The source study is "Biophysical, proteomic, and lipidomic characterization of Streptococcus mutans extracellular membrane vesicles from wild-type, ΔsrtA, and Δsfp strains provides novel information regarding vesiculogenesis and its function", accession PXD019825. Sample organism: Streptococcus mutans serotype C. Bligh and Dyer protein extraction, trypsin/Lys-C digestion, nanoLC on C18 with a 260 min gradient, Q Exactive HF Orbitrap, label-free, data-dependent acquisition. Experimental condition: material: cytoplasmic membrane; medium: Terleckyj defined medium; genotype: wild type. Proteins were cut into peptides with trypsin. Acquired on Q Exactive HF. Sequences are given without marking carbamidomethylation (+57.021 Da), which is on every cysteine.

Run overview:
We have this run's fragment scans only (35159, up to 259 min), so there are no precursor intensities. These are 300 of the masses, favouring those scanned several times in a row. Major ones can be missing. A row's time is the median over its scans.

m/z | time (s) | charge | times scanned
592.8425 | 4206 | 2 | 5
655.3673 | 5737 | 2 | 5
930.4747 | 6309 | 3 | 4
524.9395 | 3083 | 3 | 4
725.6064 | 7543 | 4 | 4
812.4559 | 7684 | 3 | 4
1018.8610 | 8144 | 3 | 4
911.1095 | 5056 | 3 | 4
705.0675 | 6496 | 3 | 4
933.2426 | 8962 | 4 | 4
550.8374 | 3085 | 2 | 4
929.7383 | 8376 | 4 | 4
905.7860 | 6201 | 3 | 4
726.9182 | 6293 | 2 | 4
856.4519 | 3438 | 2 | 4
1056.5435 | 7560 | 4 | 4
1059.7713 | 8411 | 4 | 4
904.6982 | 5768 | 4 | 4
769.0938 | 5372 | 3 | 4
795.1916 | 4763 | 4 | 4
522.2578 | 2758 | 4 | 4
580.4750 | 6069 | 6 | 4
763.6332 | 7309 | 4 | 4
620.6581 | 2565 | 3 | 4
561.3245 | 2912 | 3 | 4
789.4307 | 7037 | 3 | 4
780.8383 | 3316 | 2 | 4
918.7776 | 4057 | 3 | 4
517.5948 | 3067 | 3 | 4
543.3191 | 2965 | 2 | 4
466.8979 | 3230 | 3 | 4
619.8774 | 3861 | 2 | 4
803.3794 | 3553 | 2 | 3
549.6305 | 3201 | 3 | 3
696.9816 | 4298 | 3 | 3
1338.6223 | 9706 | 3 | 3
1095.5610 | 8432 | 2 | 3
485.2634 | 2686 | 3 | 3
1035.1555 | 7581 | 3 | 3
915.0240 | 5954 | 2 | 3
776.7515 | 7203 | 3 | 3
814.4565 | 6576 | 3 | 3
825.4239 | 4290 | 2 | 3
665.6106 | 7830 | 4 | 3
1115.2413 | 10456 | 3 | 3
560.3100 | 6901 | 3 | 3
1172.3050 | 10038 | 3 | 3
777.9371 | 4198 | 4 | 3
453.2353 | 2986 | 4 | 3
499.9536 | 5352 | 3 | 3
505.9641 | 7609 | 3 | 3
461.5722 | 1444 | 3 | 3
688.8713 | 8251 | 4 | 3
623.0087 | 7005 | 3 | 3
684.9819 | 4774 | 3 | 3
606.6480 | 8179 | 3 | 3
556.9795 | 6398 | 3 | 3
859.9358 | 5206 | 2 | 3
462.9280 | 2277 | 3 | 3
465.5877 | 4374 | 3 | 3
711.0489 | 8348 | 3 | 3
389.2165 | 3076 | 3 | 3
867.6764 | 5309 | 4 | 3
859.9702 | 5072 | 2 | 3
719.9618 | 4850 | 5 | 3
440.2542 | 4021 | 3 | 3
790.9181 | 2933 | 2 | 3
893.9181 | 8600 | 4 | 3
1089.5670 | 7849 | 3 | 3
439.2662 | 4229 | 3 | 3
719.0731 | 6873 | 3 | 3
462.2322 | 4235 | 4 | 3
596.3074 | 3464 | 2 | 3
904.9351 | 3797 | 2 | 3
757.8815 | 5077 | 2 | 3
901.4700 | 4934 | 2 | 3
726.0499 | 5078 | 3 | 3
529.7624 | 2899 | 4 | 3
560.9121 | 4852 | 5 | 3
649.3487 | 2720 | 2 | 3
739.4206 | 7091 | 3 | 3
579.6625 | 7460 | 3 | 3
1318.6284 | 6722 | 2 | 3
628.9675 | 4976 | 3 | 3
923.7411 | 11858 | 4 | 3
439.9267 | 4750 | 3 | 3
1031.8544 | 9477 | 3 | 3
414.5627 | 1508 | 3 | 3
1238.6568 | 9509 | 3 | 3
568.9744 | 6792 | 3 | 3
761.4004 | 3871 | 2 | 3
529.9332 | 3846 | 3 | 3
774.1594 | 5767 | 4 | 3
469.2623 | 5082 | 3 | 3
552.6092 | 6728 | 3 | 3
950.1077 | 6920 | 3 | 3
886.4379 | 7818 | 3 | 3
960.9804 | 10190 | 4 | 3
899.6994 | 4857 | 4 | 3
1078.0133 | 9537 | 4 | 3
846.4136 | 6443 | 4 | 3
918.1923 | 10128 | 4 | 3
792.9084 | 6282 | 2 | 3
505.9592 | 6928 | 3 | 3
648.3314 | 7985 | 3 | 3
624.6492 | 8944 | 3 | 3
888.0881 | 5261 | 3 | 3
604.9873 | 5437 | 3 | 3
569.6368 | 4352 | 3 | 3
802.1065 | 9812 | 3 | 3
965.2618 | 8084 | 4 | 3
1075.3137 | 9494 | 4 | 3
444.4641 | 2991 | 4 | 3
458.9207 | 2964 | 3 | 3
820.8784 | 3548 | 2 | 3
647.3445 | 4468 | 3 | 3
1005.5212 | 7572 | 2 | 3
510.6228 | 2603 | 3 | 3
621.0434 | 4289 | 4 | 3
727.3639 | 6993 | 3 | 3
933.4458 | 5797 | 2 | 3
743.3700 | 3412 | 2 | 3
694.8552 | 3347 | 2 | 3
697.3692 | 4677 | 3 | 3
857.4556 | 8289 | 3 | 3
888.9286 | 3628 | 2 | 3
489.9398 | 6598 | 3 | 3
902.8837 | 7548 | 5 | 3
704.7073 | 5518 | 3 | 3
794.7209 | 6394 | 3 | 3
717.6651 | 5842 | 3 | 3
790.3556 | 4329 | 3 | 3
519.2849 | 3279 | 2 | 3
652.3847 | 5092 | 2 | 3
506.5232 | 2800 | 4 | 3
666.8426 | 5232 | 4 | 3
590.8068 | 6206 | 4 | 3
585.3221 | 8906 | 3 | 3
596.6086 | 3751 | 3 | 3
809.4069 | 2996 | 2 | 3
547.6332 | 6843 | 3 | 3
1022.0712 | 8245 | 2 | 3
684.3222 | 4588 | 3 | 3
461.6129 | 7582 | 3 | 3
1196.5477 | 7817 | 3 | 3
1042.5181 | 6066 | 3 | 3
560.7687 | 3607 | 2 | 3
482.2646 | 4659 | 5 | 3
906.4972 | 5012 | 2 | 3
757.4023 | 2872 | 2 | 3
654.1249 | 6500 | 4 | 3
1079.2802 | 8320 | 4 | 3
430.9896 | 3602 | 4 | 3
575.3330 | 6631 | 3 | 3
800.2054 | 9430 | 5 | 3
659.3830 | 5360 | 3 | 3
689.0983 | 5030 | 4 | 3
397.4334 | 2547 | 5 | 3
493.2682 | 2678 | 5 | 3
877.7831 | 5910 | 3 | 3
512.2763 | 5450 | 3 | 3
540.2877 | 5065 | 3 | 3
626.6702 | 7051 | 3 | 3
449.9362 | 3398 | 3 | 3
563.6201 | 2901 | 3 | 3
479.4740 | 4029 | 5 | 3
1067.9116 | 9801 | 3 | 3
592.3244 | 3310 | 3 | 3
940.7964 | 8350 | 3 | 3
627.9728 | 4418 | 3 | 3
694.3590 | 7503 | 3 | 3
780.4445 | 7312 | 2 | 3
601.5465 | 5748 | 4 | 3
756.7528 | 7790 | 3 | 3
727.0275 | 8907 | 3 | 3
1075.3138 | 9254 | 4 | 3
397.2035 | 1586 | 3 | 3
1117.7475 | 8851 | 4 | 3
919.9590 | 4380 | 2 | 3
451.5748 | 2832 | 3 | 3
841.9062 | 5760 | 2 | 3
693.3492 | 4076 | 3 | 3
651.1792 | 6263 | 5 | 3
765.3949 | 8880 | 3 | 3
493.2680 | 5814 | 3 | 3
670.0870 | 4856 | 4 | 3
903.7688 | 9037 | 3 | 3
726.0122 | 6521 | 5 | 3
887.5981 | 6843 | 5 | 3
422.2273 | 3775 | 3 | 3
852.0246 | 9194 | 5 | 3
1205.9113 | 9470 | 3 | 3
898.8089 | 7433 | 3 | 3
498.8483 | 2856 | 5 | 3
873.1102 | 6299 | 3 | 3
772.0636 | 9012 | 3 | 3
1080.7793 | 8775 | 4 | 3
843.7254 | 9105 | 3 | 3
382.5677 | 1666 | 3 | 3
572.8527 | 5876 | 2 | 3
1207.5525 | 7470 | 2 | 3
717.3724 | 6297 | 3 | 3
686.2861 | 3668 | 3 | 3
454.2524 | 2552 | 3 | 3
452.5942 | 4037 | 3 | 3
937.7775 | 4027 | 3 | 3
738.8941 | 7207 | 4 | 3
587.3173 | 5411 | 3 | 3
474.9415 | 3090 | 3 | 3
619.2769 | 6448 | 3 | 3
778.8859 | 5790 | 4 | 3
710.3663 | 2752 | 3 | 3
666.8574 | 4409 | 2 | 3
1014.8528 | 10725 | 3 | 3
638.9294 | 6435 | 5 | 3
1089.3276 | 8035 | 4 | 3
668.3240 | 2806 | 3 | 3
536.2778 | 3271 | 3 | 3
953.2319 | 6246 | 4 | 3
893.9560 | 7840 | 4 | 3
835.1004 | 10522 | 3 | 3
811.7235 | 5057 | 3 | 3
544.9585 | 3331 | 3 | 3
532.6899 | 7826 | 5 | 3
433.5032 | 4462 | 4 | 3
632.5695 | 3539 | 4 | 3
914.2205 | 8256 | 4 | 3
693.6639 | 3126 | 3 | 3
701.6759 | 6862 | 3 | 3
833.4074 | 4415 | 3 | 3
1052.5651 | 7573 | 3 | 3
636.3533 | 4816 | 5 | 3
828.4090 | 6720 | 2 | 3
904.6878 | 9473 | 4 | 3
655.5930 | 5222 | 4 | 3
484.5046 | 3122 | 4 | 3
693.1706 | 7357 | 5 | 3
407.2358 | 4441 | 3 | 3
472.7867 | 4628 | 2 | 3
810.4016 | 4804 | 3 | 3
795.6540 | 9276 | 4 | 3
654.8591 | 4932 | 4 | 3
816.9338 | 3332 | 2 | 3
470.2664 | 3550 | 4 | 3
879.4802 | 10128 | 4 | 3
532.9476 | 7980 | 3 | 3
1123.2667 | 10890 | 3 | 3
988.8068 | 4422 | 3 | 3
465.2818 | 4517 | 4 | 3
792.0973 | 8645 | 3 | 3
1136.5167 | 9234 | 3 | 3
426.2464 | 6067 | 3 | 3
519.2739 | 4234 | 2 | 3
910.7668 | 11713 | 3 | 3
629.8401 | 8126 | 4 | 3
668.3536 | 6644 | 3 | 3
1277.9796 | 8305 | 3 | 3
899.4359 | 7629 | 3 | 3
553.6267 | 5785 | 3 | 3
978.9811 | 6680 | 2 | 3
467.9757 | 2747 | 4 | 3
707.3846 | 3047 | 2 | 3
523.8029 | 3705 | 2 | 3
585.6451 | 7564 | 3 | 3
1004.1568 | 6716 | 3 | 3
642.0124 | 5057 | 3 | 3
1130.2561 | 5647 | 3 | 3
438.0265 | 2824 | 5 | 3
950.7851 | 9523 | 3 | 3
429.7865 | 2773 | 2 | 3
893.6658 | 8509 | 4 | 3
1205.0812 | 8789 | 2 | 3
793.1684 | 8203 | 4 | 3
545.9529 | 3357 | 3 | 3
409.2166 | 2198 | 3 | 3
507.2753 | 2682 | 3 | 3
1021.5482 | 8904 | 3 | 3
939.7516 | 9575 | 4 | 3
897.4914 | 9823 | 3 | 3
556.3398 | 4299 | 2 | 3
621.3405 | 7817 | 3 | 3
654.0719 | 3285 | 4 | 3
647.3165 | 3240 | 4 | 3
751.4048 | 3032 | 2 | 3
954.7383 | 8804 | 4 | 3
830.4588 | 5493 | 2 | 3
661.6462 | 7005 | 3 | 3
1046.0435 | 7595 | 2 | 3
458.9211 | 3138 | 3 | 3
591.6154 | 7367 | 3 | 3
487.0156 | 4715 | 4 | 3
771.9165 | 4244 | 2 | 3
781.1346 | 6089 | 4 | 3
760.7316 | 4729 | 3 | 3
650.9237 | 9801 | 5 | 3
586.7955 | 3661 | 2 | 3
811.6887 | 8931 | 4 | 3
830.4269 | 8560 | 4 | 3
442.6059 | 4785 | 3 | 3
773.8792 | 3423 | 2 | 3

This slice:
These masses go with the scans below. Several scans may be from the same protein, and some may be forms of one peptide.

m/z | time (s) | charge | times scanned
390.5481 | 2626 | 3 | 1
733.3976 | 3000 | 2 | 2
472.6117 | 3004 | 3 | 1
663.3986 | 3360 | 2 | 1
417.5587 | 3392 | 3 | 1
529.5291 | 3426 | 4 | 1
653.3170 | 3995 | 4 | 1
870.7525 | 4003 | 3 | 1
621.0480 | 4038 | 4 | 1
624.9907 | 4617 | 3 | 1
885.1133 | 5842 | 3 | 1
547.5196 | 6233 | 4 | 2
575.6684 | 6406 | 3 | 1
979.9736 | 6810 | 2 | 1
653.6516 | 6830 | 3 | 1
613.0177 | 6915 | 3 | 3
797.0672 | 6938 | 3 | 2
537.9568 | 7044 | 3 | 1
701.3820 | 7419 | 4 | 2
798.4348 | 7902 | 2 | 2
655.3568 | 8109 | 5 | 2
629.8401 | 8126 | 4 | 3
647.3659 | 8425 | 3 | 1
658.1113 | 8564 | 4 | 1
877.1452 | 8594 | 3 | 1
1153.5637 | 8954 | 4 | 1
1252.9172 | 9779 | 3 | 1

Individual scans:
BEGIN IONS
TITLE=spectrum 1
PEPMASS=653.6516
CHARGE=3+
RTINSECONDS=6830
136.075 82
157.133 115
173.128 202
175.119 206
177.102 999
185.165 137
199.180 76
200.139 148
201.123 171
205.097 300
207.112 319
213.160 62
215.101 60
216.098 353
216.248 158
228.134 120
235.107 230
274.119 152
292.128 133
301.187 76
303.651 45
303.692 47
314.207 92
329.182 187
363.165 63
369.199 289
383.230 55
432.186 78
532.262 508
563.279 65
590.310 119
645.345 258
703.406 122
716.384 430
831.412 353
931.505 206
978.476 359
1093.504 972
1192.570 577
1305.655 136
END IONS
Leading candidate: GFSFTNLVDFDALYGHR
Estimated probability: 99%
Assigned peaks:
136.075	imm(Y)
175.119	y(1)
177.102	a(2)
185.165	int(LV-CO)
200.139	int(NL-CO)
205.097	b(2)
207.112	int(FS-CO)
213.160	int(LV)
215.101	int(VD)
216.098	int(TN)
228.134	int(NL)
235.107	int(FS)
274.119	b(3)-H2O
292.128	b(3)
329.182	int(TNL)
363.165	int(FTN)
369.199	y(3)
532.262	y(4)
645.345	y(5)
716.384	y(6)
831.412	y(7)
978.476	y(8)
1093.504	y(9)
1192.570	y(10)
1305.655	y(11)

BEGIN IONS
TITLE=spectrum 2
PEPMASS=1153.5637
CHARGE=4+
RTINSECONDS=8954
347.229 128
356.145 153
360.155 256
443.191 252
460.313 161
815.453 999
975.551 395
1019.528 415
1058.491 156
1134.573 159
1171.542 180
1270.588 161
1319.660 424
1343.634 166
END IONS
Leading candidate: LEEVSLGKDTMTGHWEIMGLNITEPFDTFWNGFPEEIISK
Estimated probability: 60%
Alternatives: something else [40%]
Assigned peaks:
347.229	y(3)
356.145	int(PEE)
360.155	int(PFD)
460.313	y(4)
815.453	y(7)
1019.528	y(9)
1171.542	b(21)++
1319.660	y(11)
1343.634	b(13)-H2O

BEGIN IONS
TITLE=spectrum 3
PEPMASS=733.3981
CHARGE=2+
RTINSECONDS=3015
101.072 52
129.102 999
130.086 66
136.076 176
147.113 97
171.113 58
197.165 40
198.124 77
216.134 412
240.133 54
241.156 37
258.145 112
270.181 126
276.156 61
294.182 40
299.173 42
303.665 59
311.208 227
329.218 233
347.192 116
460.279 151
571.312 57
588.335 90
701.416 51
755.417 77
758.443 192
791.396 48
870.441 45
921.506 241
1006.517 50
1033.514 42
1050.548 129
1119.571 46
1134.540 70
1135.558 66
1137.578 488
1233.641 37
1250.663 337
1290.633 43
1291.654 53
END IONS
Leading candidate: SKLSEYGLQLAEK
Estimated probability: 99%
Assigned peaks:
101.072	imm(Q)
129.102	y(1)-H2O
130.086	y(1)-NH3
136.076	imm(Y)
147.113	y(1)
171.113	int(GL)
198.124	b(2)-H2O
216.134	b(2)
258.145	y(2)-H2O
276.156	y(2)
299.173	int(GLQ)
311.208	b(3)-H2O
329.218	b(3)
347.192	y(3)
460.279	y(4)
571.312	y(5)-NH3
588.335	y(5)
701.416	y(6)
758.443	y(7)
921.506	y(8)
1006.517	b(9)
1033.514	y(9)-NH3
1050.548	y(9)
1119.571	y(10)-H2O
1137.578	y(10)
1233.641	y(11)-NH3
1250.663	y(11)

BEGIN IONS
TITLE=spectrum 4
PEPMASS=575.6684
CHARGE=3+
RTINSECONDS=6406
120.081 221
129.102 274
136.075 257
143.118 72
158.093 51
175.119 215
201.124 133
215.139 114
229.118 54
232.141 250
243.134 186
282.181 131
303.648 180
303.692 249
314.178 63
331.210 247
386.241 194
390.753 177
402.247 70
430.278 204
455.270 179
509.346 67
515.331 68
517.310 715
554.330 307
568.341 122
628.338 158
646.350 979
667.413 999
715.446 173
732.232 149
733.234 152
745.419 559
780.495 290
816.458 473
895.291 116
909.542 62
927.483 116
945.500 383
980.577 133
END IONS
Leading candidate: SAKVPAILEAVESVVGR
Estimated probability: 99%
Assigned peaks:
158.093	y(1)-NH3
175.119	y(1)
201.124	int(VE-CO)
215.139	int(LE-CO)
229.118	int(VE)
232.141	y(2)
243.134	int(LE)
282.181	int(PAI)
331.210	y(3)
386.241	b(4)
390.753	b(8)++
430.278	y(4)
455.270	b(9)++
517.310	y(5)
554.330	b(6)
628.338	y(6)-H2O
646.350	y(6)
667.413	b(7)
745.419	y(7)
780.495	b(8)
816.458	y(8)
909.542	b(9)
927.483	y(9)-H2O
945.500	y(9)
980.577	b(10)

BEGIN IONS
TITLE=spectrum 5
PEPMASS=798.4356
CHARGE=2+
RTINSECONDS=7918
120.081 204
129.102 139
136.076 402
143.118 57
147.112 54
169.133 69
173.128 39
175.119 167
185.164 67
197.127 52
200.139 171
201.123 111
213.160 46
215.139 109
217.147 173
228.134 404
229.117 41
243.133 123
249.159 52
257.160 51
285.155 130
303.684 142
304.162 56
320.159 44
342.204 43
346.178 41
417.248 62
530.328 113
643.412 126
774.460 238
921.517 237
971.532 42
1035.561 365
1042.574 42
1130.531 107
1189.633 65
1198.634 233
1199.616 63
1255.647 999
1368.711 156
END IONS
Leading candidate: GGILGYNFMLLLER
Estimated probability: 99%
Assigned peaks:
120.081	imm(F)
136.076	imm(Y)
175.119	y(1)
200.139	a(3)
215.139	int(LE-CO)
228.134	b(3)
243.133	int(LE)
304.162	y(2)
417.248	y(3)
530.328	y(4)
643.412	y(5)
774.460	y(6)
921.517	y(7)
1035.561	y(8)
1198.634	y(9)
1255.647	y(10)
1368.711	y(11)

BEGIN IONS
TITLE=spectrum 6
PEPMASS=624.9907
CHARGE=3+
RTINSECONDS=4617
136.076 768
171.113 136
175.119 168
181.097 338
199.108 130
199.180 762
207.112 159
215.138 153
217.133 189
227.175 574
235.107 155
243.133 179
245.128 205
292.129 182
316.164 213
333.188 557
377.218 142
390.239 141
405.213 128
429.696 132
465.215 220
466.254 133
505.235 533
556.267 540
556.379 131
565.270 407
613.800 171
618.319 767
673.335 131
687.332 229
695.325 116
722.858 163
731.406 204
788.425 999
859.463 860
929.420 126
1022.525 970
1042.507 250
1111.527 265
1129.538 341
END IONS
Leading candidate: TANRHDYALSPFAPTVL
Estimated probability: 99%
Assigned peaks:
136.076	imm(Y)
316.164	int(PFA)
429.696	b(7)++
465.215	b(8)++
556.267	b(10)-H2O++
565.270	b(10)++
613.800	b(11)++
687.332	b(12)++
695.325	b(6)
722.858	b(13)++
929.420	b(8)
1042.507	b(9)
1111.527	b(10)-H2O
1129.538	b(10)

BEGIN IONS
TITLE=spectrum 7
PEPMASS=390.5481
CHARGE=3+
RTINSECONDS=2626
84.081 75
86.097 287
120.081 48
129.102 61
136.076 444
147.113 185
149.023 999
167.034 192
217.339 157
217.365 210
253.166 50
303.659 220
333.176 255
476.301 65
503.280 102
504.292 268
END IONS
Leading candidate: LRFSYGLGEK
Estimated probability: 90%
Assigned peaks:
84.081	imm(K-NH3)
86.097	imm(L/I)
120.081	imm(F)
129.102	y(1)-H2O
136.076	imm(Y)
147.113	y(1)
253.166	b(2)-NH3
333.176	y(3)
476.301	a(4)
503.280	y(5)
504.292	b(4)

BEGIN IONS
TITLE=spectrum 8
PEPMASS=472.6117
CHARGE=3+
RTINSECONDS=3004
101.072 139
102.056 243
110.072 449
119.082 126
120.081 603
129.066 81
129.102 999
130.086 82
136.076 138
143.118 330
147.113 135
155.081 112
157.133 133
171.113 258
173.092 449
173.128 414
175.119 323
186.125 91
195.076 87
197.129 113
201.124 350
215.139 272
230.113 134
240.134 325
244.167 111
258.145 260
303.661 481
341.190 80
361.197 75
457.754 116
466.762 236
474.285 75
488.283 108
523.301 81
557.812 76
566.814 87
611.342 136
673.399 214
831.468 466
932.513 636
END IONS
Leading candidate: LGLSLTGTGKELAR
Estimated probability: 99%
Assigned peaks:
102.056	imm(E)
143.118	a(2)
171.113	b(2)
175.119	y(1)
240.134	int(GLS-H2O)
258.145	int(GLS)
457.754	y(9)-H2O++
466.762	y(9)++
488.283	y(4)
523.301	y(10)++
557.812	y(11)-H2O++
566.814	y(11)++
673.399	y(6)
831.468	y(8)
932.513	y(9)

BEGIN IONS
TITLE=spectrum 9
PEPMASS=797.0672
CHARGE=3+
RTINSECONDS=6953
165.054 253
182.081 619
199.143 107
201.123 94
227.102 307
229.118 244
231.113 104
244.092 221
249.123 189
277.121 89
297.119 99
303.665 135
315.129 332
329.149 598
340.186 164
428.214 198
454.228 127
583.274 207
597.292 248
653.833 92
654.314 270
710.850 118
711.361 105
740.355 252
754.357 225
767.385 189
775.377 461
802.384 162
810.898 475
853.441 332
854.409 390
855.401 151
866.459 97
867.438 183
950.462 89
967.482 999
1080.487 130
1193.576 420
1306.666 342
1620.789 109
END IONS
Leading candidate: LPERDEINPEINEALVVEFY
Estimated probability: 99%
Assigned peaks:
182.081	y(1)
199.143	int(VV)
201.123	int(VE-CO)
227.102	int(PE)
229.118	int(VE)
244.092	int(NE)
297.119	int(NEA-H2O)
315.129	int(NEA)
329.149	y(2)
340.186	b(3)
428.214	int(INEA)
454.228	int(EINP)
583.274	int(PEINE)
597.292	b(10)++
653.833	b(11)++
710.850	b(12)++
740.355	b(6)
775.377	b(13)++
802.384	b(14)-NH3++
810.898	b(14)++
853.441	b(7)
867.438	b(15)++
950.462	b(8)-NH3
967.482	b(8)
1193.576	b(10)
1306.666	b(11)
1620.789	b(14)

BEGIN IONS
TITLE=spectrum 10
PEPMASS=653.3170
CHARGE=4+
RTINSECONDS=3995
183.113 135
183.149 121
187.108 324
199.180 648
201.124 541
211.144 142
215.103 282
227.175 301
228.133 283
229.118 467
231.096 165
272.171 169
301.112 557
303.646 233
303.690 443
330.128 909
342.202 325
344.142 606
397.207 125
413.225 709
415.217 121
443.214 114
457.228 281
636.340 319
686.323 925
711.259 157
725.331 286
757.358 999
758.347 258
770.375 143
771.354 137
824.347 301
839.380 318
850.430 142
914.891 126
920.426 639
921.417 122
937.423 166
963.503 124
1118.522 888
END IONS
Leading candidate: VDDLLLITADHGNDPTYAGTDHTR
Estimated probability: 90%
Assigned peaks:
187.108	a(2)
199.180	int(LL-CO)
201.124	int(DL-CO)
215.103	b(2)
227.175	int(LL)
229.118	int(DL)
330.128	b(3)
342.202	int(DLL)
344.142	int(DDL)
413.225	y(3)
415.217	a(4)
443.214	b(4)
457.228	int(DDLL)
686.323	y(6)
757.358	y(7)
914.891	y(17)++
920.426	y(8)
1118.522	y(10)

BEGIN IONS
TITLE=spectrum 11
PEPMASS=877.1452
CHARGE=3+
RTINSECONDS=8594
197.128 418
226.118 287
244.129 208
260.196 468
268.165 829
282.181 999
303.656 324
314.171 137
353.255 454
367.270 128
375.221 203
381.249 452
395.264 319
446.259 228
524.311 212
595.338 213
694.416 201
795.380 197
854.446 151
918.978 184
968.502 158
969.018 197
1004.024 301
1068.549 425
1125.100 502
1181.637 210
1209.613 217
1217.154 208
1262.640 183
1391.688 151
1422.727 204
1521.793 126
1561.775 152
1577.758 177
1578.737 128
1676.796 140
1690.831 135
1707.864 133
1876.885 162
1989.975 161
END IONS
Leading candidate: VPAILEAVESVVGRPAFVSFDADKL
Estimated probability: 99%
Assigned peaks:
197.128	b(2)
244.129	int(DK)
260.196	y(2)
268.165	b(3)
282.181	int(PAI)
314.171	int(LEA)
353.255	a(4)
375.221	y(3)
381.249	b(4)
395.264	int(PAIL)
446.259	y(4)
694.416	b(7)
795.380	y(7)
854.446	y(16)++
918.978	y(17)++
968.502	y(18)++
1004.024	y(19)++
1068.549	y(20)++
1125.100	y(21)++
1181.637	y(22)++
1209.613	y(11)
1217.154	y(23)++
1422.727	y(13)
1521.793	y(14)

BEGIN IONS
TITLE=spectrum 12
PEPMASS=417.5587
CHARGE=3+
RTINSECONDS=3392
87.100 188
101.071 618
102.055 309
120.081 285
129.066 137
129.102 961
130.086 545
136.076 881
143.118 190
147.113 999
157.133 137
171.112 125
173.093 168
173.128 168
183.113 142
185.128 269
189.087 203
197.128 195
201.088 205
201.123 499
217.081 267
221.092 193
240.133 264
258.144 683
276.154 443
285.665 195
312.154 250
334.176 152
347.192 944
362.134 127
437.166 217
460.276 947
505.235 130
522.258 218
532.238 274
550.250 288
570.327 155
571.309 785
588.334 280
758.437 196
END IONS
Against scan 3, this peptide measures about 215.13 Da lighter. The peaks in common include that scan's y(1), y(2), y(3), y(4), y(5) and y(7).
Leading candidate: LSEYGLQLAEK
Estimated probability: 99%
Assigned peaks:
101.071	imm(Q)
102.055	imm(E)
129.102	y(1)-H2O
130.086	y(1)-NH3
136.076	imm(Y)
143.118	int(GL-CO)
147.113	y(1)
157.133	int(LA-CO)
171.112	int(GL)
173.093	int(AE-CO)
173.128	a(2)
183.113	b(2)-H2O
185.128	int(LA)
189.087	int(SE-CO)
201.088	int(AE)
201.123	b(2)
217.081	int(SE)
221.092	int(YG)
258.144	y(2)-H2O
276.154	y(2)
285.665	y(5)-H2O++
312.154	b(3)-H2O
334.176	int(YGL)
347.192	y(3)
437.166	int(SEYG)
460.276	y(4)
522.258	a(5)
532.238	b(5)-H2O
550.250	b(5)
570.327	y(5)-H2O
571.309	y(5)-NH3
588.334	y(5)
758.437	y(7)

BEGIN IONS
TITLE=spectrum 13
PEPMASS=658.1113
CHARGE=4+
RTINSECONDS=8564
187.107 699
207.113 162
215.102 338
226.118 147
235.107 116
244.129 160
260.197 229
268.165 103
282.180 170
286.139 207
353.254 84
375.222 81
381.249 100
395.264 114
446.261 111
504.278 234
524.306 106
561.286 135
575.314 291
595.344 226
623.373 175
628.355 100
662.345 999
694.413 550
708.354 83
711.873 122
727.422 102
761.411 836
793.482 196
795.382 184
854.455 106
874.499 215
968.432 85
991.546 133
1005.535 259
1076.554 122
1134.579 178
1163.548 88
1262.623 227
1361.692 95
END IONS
Same neutral mass as scan 11, at another charge. The peaks in common include that scan's b(3), b(4), b(7), y(2), y(3), y(4), y(7) and y(16)++.
Leading candidate: VPAILEAVESVVGRPAFVSFDADKL
Estimated probability: 99%
Assigned peaks:
260.197	y(2)
268.165	b(3)
282.180	int(PAI)
353.254	a(4)
375.222	y(3)
381.249	b(4)
395.264	int(PAIL)
446.261	y(4)
524.306	int(PAILE)
561.286	y(5)
595.344	int(PAILEA)
623.373	b(6)
694.413	b(7)
708.354	y(6)
711.873	y(13)++
761.411	y(14)++
793.482	b(8)
795.382	y(7)
854.455	y(16)++
991.546	b(10)-H2O

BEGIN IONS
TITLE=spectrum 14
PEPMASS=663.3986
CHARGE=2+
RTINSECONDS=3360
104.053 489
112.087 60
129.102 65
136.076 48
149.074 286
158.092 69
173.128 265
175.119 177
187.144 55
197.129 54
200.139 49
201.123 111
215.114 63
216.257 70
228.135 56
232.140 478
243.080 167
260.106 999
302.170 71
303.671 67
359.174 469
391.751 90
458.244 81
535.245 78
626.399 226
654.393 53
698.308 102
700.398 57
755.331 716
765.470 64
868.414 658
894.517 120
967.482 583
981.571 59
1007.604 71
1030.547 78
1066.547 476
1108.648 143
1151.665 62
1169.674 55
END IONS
Leading candidate: SITLERPALLGR
Estimated probability: 99%
Assigned peaks:
112.087	imm(R-NH3)
158.092	y(1)-NH3
173.128	a(2)
175.119	y(1)
201.123	b(2)
215.114	y(2)-NH3
232.140	y(2)
302.170	b(3)
391.751	y(7)++
626.399	y(6)
654.393	parent-H2O++
700.398	b(6)
765.470	y(7)-NH3
894.517	y(8)-NH3
981.571	b(9)
1007.604	y(9)-NH3
1108.648	y(10)-NH3
Looks chimeric with: MQVVLGYSTDGR, 2+, precursor 663.33. Ions: b(2) 260.106, b(3) 359.174, b(4) 458.244, y(5) 535.245, y(6) 698.308, y(7) 755.331, y(8) 868.414, y(9) 967.482, y(10) 1066.547

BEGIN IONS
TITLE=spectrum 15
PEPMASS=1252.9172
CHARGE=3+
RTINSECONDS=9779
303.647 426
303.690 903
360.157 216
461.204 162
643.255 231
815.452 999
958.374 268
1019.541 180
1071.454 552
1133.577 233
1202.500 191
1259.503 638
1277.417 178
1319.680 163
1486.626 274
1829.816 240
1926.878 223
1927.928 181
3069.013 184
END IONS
Leading candidate: DTMTGHWEIMGLNITEPFDTFWNGFPEEIISK isolated at M+1
Estimated probability: 90%
Assigned peaks:
360.157	int(PFD)
461.204	int(PFDT)
643.255	b(6)
815.452	y(7)
958.374	b(8)
1019.541	y(9)
1071.454	b(9)
1133.577	y(10)
1202.500	b(10)
1259.503	b(11)
1319.680	y(11)
1486.626	b(13)
1829.816	b(16)
1926.878	b(17)

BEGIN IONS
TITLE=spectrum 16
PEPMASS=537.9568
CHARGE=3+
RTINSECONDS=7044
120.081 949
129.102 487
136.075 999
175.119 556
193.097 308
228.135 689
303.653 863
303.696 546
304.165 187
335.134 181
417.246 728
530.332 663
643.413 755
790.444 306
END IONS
Compared with scan 5, the neutral mass is about 15.99 Da heavier. Shared peaks include scan 5's b(3), y(1), y(2), y(3), y(4) and y(5). Moved by the same mass: that scan's y(6) to 790.444.
Leading candidate: GGILGYNFM(ox)LLLER
Estimated probability: 99%
Assigned peaks:
120.081	imm(F)
136.075	imm(Y)
175.119	y(1)
228.135	b(3)
304.165	y(2)
335.134	int(GYN)
417.246	y(3)
530.332	y(4)
643.413	y(5)
790.444	y(6)

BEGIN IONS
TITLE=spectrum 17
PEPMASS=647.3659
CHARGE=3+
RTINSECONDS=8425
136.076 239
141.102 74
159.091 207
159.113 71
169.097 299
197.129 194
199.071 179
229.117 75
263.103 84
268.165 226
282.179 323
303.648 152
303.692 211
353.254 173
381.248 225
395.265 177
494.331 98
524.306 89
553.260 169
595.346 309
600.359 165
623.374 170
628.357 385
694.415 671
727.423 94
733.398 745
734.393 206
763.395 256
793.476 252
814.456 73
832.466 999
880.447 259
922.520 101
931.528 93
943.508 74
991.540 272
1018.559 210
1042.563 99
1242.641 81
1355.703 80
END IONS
Against scan 11, this peptide measures about 689.34 Da lighter. Shared peaks include that scan's b(2), b(3), b(4) and b(7). Moved by the same mass: that scan's y(13) to 733.398 (y(7) here), y(14) to 832.466 (y(8) here).
Leading candidate: VPAILEAVESVVGRPAFVS
Estimated probability: 99%
Assigned peaks:
141.102	int(PA-CO)
169.097	int(PA)
197.129	b(2)
229.117	int(VE)
268.165	b(3)
282.179	int(PAI)
353.254	a(4)
381.248	b(4)
395.265	int(PAIL)
494.331	b(5)
524.306	int(PAILE)
595.346	int(PAILEA)
623.374	b(6)
694.415	b(7)
733.398	y(7)
793.476	b(8)
814.456	y(8)-H2O
832.466	y(8)
922.520	b(9)
931.528	y(9)
991.540	b(10)-H2O
1018.559	y(10)

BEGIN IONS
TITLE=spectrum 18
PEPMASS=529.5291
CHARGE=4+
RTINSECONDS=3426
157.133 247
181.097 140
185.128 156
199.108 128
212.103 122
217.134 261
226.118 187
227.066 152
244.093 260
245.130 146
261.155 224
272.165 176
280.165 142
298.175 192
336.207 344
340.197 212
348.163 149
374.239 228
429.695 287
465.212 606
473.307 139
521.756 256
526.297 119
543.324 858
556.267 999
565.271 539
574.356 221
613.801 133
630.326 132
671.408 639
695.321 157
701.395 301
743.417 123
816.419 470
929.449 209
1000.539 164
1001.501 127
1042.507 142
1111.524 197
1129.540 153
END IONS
Compared with scan 6, the neutral mass is about 242.14 Da heavier. The peaks in common include scan 6's b(6), b(7)++, b(8)++, b(9), b(10), b(10)++ and b(11)++.
Leading candidate: TANRHDYALSPFAPTVLNK
Estimated probability: 99%
Assigned peaks:
157.133	int(AL-CO)
181.097	int(PT-H2O)
185.128	int(AL)
199.108	int(PT)
217.134	int(PF-CO)
245.130	int(PF)
261.155	y(2)
280.165	int(LSP-H2O)
298.175	int(LSP)
336.207	y(6)++
348.163	b(6)++
374.239	y(3)
429.695	b(7)++
465.212	b(8)++
473.307	y(4)
521.756	b(9)++
556.267	b(10)-H2O++
565.271	b(10)++
574.356	y(5)
613.801	b(11)++
671.408	y(6)
695.321	b(6)
1042.507	b(9)
1111.524	b(10)-H2O
1129.540	b(10)
Looks chimeric with: DQQAIDKAMIALDGTPNKGK, 4+, precursor 529.28. Ions: b(2) 244.093, y(5) 543.324, y(7) 701.395, y(8) 816.419, y(10) 1000.539

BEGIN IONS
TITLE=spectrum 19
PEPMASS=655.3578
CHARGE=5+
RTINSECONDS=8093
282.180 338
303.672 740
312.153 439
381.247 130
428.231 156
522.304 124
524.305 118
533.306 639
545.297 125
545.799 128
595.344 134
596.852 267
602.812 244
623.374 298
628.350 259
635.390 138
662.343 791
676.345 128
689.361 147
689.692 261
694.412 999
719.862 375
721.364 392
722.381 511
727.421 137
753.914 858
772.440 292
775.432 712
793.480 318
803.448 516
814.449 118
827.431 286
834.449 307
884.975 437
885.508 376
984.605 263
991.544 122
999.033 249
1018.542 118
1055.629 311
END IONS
Relative to scan 13, this peptide measures about 643.34 Da heavier. Shared peaks include scan 13's b(4), b(6), b(7) and b(8). Shifted by that mass: that scan's y(3) to 1018.542 (y(9) here).
Leading candidate: VPAILEAVESVVGRPAFVSFDADKLEGSLTR
Estimated probability: 90%
Assigned peaks:
282.180	int(PAI)
381.247	b(4)
524.305	int(PAILE)
533.306	y(5)
545.297	y(10)++
545.799	y(10)++ 13C
595.344	int(PAILEA)
602.812	y(11)++
623.374	b(6)
662.343	y(6)
676.345	y(12)++
689.361	y(19)+++
689.692	y(19)+++ 13C
694.412	b(7)
719.862	y(13)++
722.381	y(20)+++
775.432	y(7)
793.480	b(8)
827.431	y(23)+++
885.508	y(8)-H2O
991.544	b(10)-H2O
1018.542	y(9)

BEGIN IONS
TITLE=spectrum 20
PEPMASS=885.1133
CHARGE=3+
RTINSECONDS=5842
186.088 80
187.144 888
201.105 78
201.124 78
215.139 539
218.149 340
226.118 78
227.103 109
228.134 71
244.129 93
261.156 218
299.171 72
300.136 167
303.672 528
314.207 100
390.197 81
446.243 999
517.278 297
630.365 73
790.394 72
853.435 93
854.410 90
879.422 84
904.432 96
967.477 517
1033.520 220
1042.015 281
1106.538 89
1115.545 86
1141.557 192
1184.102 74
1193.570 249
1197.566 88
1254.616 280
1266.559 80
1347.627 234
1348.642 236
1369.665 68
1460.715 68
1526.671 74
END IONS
Leading candidate: LPERDEINPEINEALVVEFYNK with a sodium ion in place of a proton (+21.982 Da); the site is not settled
Estimated probability: 40%
Alternatives: something else [60%]
Assigned peaks:
244.129	y(2)-NH3
261.156	y(2)
517.278	y(8)++
853.435	b(7)
879.422	parent-NH3+++
967.477	b(8)
1033.520	y(8)
1042.015	b(18)++
1106.538	b(19)-H2O++
1115.545	b(19)++
1193.570	b(10)
1347.627	y(11)
1460.715	y(12)

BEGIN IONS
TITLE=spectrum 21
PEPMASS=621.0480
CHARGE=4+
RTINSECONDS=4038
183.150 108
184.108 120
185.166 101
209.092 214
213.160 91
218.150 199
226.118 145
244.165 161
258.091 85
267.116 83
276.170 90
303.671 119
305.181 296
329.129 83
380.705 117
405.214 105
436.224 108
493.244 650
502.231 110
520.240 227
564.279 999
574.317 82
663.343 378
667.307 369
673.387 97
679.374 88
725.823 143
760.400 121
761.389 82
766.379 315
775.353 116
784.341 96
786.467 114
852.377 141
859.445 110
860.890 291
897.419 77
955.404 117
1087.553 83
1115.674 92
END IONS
Leading candidate: no confident match

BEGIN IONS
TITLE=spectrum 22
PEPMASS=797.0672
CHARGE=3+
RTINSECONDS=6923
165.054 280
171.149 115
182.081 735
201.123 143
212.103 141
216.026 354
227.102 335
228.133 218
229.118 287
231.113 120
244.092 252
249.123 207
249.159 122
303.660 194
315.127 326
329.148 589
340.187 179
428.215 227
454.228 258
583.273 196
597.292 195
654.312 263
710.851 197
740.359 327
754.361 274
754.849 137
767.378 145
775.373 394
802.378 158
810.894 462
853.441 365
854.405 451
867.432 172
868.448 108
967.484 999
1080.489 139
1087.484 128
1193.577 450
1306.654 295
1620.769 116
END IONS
Same precursor as scan 9. Shared peaks include scan 9's b(11), b(12)++, b(13)++, b(14), b(14)++, b(15)++, y(1) and y(2).
Leading candidate: LPERDEINPEINEALVVEFY
Estimated probability: 99%
Assigned peaks:
182.081	y(1)
201.123	int(VE-CO)
212.103	int(NP)
227.102	int(PE)
228.133	int(IN)
229.118	int(VE)
244.092	int(NE)
315.127	int(NEA)
329.148	y(2)
340.187	b(3)
428.215	int(INEA)
454.228	int(EINP)
583.273	int(PEINE)
597.292	b(10)++
654.312	int(PEINEA)
710.851	b(12)++
740.359	b(6)
775.373	b(13)++
802.378	b(14)-NH3++
810.894	b(14)++
853.441	b(7)
867.432	b(15)++
967.484	b(8)
1193.577	b(10)
1306.654	b(11)
1620.769	b(14)

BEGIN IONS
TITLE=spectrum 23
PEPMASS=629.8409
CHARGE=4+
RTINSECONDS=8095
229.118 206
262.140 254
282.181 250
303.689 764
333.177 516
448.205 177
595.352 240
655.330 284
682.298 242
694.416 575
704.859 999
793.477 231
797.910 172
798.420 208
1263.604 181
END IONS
Relative to scan 11, the neutral mass is about 113.08 Da lighter. Recurring here: that scan's b(7). Moved by the same mass, divided by the ion's charge: scan 11's y(3) to 262.140 (y(2) here), y(4) to 333.177 (y(3) here), y(7) to 682.298 (y(6) here), y(16)++ to 797.910 (y(15)++ here).
Leading candidate: VPAILEAVESVVGRPAFVSFDADK
Estimated probability: 90%
Assigned peaks:
229.118	int(VE)
262.140	y(2)
282.181	int(PAI)
333.177	y(3)
448.205	y(4)
655.330	y(12)++
682.298	y(6)
694.416	b(7)
704.859	y(13)++
793.477	b(8)
797.910	y(15)++

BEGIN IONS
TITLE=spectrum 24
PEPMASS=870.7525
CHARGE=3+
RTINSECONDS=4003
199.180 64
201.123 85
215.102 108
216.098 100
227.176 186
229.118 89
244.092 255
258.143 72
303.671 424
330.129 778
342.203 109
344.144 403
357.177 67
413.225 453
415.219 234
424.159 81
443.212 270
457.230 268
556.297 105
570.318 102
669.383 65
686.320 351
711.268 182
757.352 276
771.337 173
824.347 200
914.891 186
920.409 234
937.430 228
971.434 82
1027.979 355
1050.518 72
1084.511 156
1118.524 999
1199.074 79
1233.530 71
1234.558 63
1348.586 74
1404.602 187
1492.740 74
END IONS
The same neutral mass as scan 10, at another charge and at about the same time. The peaks in common include that scan's b(3), b(4), y(3), y(6), y(7), y(8), y(10) and y(17)++.
Leading candidate: VDDLLLITADHGNDPTYAGTDHTR
Estimated probability: 99%
Assigned peaks:
199.180	int(LL-CO)
201.123	int(DL-CO)
215.102	b(2)
227.176	int(LL)
229.118	int(DL)
330.129	b(3)
342.203	int(DLL)
344.144	int(DDL)
413.225	y(3)
415.219	a(4)
424.159	int(DHGN)
443.212	b(4)
457.230	int(DDLL)
556.297	b(5)
669.383	b(6)
686.320	y(6)
757.352	y(7)
771.337	y(14)++
914.891	y(17)++
920.409	y(8)
971.434	y(18)++
1027.979	y(19)++
1084.511	y(20)++
1118.524	y(10)
1233.530	y(11)
1404.602	y(13)
1492.740	b(14)

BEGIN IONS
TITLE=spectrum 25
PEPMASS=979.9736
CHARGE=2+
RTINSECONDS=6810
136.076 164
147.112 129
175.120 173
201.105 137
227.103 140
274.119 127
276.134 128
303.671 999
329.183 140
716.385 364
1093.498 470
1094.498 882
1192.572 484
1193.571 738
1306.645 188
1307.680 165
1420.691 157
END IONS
Same neutral mass as scan 1, at another charge and at about the same time. Shared peaks include scan 1's y(1), y(6), y(9) and y(10).
Leading candidate: GFSFTNLVDFDALYGHR
Estimated probability: 90%
Assigned peaks:
136.076	imm(Y)
175.120	y(1)
274.119	b(3)-H2O
329.183	int(TNL)
716.385	y(6)
1093.498	y(9)
1192.572	y(10)

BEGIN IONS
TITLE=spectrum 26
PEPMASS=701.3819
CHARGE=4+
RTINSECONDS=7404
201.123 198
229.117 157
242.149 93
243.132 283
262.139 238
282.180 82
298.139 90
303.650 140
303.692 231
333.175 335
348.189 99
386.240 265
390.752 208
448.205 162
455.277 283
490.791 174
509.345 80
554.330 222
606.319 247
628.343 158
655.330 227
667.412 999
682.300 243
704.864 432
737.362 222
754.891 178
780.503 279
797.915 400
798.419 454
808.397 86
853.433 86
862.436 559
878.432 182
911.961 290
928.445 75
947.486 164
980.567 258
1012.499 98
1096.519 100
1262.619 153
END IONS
Against scan 23, this peptide measures about 286.16 Da heavier. Recurring here: scan 23's y(2), y(3), y(4), y(6), y(12)++, y(13)++ and y(15)++. Shifted by that mass: scan 23's b(7) to 980.567 (b(10) here).
Leading candidate: SAKVPAILEAVESVVGRPAFVSFDADK
Estimated probability: 99%
Assigned peaks:
201.123	int(VE-CO)
229.117	int(VE)
242.149	b(5)++
243.132	int(LE)
262.139	y(2)
282.180	int(PAI)
298.139	y(5)++
333.175	y(3)
386.240	b(4)
390.752	b(8)++
448.205	y(4)
455.277	b(9)++
490.791	b(10)++
554.330	b(6)
655.330	y(12)++
667.412	b(7)
682.300	y(6)
704.864	y(13)++
780.503	b(8)
797.915	y(15)++
798.419	y(15)++ 13C
853.433	y(16)-H2O++
862.436	y(16)++
911.961	y(17)++
928.445	y(8)
947.486	y(18)++
980.567	b(10)
1096.519	y(10)

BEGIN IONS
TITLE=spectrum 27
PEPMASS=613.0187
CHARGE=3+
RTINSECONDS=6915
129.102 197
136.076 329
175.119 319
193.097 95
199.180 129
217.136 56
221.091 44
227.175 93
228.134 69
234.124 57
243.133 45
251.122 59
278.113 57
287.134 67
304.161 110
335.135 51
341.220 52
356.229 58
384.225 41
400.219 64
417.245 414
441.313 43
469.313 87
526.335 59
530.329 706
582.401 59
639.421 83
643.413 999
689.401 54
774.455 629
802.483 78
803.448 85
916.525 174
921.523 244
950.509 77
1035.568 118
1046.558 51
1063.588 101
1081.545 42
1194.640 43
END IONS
Compared with scan 5, the neutral mass is about 241.18 Da heavier. The peaks in common include scan 5's y(1), y(2), y(3), y(4), y(5), y(6), y(7) and y(8). Moved by the same mass: scan 5's b(3) to 469.313 (b(5) here).
Leading candidate: IKGGILGYNFMLLLER
Estimated probability: 98%
Assigned peaks:
136.076	imm(Y)
175.119	y(1)
193.097	int(GY-CO)
199.180	int(IL-CO)
221.091	int(GY)
227.175	int(IL)
228.134	int(GGI)
243.133	int(LE)
278.113	int(YN)
287.134	y(2)-NH3
304.161	y(2)
335.135	int(GYN)
341.220	int(GGIL)
356.229	b(4)
400.219	y(3)-NH3
417.245	y(3)
469.313	b(5)
530.329	y(4)
582.401	b(6)
639.421	b(7)
643.413	y(5)
774.455	y(6)
802.483	b(8)
916.525	b(9)
921.523	y(7)
1035.568	y(8)
1046.558	b(10)-NH3
1063.588	b(10)
1194.640	b(11)

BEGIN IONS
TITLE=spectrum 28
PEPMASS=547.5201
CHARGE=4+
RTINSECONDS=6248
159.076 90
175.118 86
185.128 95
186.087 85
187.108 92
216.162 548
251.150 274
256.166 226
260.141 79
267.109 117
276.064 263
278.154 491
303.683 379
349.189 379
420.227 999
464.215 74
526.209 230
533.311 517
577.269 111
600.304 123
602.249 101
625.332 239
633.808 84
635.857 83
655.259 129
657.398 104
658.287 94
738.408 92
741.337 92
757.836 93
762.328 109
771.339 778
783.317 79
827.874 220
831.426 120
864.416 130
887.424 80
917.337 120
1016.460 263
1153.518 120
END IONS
Leading candidate: DCLHEFDERLPEIIAAMK
Estimated probability: 99%
Assigned peaks:
185.128	int(IA)
251.150	int(LH)
256.166	int(IAA)
260.141	y(2)-H2O
267.109	int(HE)
276.064	b(2)
278.154	y(2)
349.189	y(3)
420.227	y(4)
526.209	b(4)
533.311	y(5)
600.304	y(15)+++
635.857	y(11)++
655.259	b(5)
658.287	b(10)++
762.328	b(12)-H2O++
771.339	b(12)++
827.874	b(13)++
831.426	y(14)++
917.337	b(7)

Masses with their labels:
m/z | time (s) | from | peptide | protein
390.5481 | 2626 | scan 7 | LRFSYGLGEK | rpsD
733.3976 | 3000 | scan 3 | SKLSEYGLQLAEK | rpsD
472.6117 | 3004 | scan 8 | LGLSLTGTGKELAR | rpsD
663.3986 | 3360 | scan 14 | SITLERPALLGR | deoB
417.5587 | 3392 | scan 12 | LSEYGLQLAEK | rpsD
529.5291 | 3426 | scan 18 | TANRHDYALSPFAPTVLNK | deoB
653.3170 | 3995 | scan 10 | VDDLLLITADHGNDPTYAGTDHTR | deoB
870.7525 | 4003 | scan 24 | VDDLLLITADHGNDPTYAGTDHTR | deoB
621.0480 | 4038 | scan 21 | no label | -
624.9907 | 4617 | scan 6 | TANRHDYALSPFAPTVL | deoB
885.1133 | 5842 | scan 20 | LPERDEINPEINEALVVEFYNK + a sodium ion in place of a proton (+21.982 Da) (site open) (only a guess) | rpsD, if the peptide is right
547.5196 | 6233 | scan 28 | DCLHEFDERLPEIIAAMK | deoB
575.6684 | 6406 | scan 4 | SAKVPAILEAVESVVGR | rpsD
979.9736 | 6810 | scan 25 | GFSFTNLVDFDALYGHR | deoB
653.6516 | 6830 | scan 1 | GFSFTNLVDFDALYGHR | deoB
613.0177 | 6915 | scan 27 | IKGGILGYNFMLLLER | rpsD
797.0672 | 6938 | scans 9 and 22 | LPERDEINPEINEALVVEFY | rpsD
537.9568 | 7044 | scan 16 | GGILGYNFM(ox)LLLER | rpsD
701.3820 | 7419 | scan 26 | SAKVPAILEAVESVVGRPAFVSFDADK | rpsD
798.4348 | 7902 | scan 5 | GGILGYNFMLLLER | rpsD
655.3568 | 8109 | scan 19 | VPAILEAVESVVGRPAFVSFDADKLEGSLTR | rpsD
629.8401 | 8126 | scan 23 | VPAILEAVESVVGRPAFVSFDADK | rpsD
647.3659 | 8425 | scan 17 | VPAILEAVESVVGRPAFVS | rpsD
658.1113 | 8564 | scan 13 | VPAILEAVESVVGRPAFVSFDADKL | rpsD
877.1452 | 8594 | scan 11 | VPAILEAVESVVGRPAFVSFDADKL | rpsD
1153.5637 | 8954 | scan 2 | LEEVSLGKDTMTGHWEIMGLNITEPFDTFWNGFPEEIISK (uncertain) | deoB, if the peptide is right
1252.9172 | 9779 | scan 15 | DTMTGHWEIMGLNITEPFDTFWNGFPEEIISK isolated at M+1 | deoB

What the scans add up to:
- Scans 1, 6, 10, 14, 15, 18, 24, 25 and 28: 7 peptides of Phosphopentomutase (deoB, Q8DTU0). These scans cover residues 91-122, 191-202, 218-236, 288-304 and 312-353 of its 403 residues. Scan 2 may belong here too.
- Scans 3, 4, 5, 7, 8, 9, 11, 12, 13, 16, 17, 19, 22, 23, 26 and 27: 13 peptides of Small ribosomal subunit protein uS4 (rpsD, P59133). These scans cover residues 15-28, 42-54, 57-66, 78-93 and 146-199 of its 203 residues. Scan 20 may belong here too.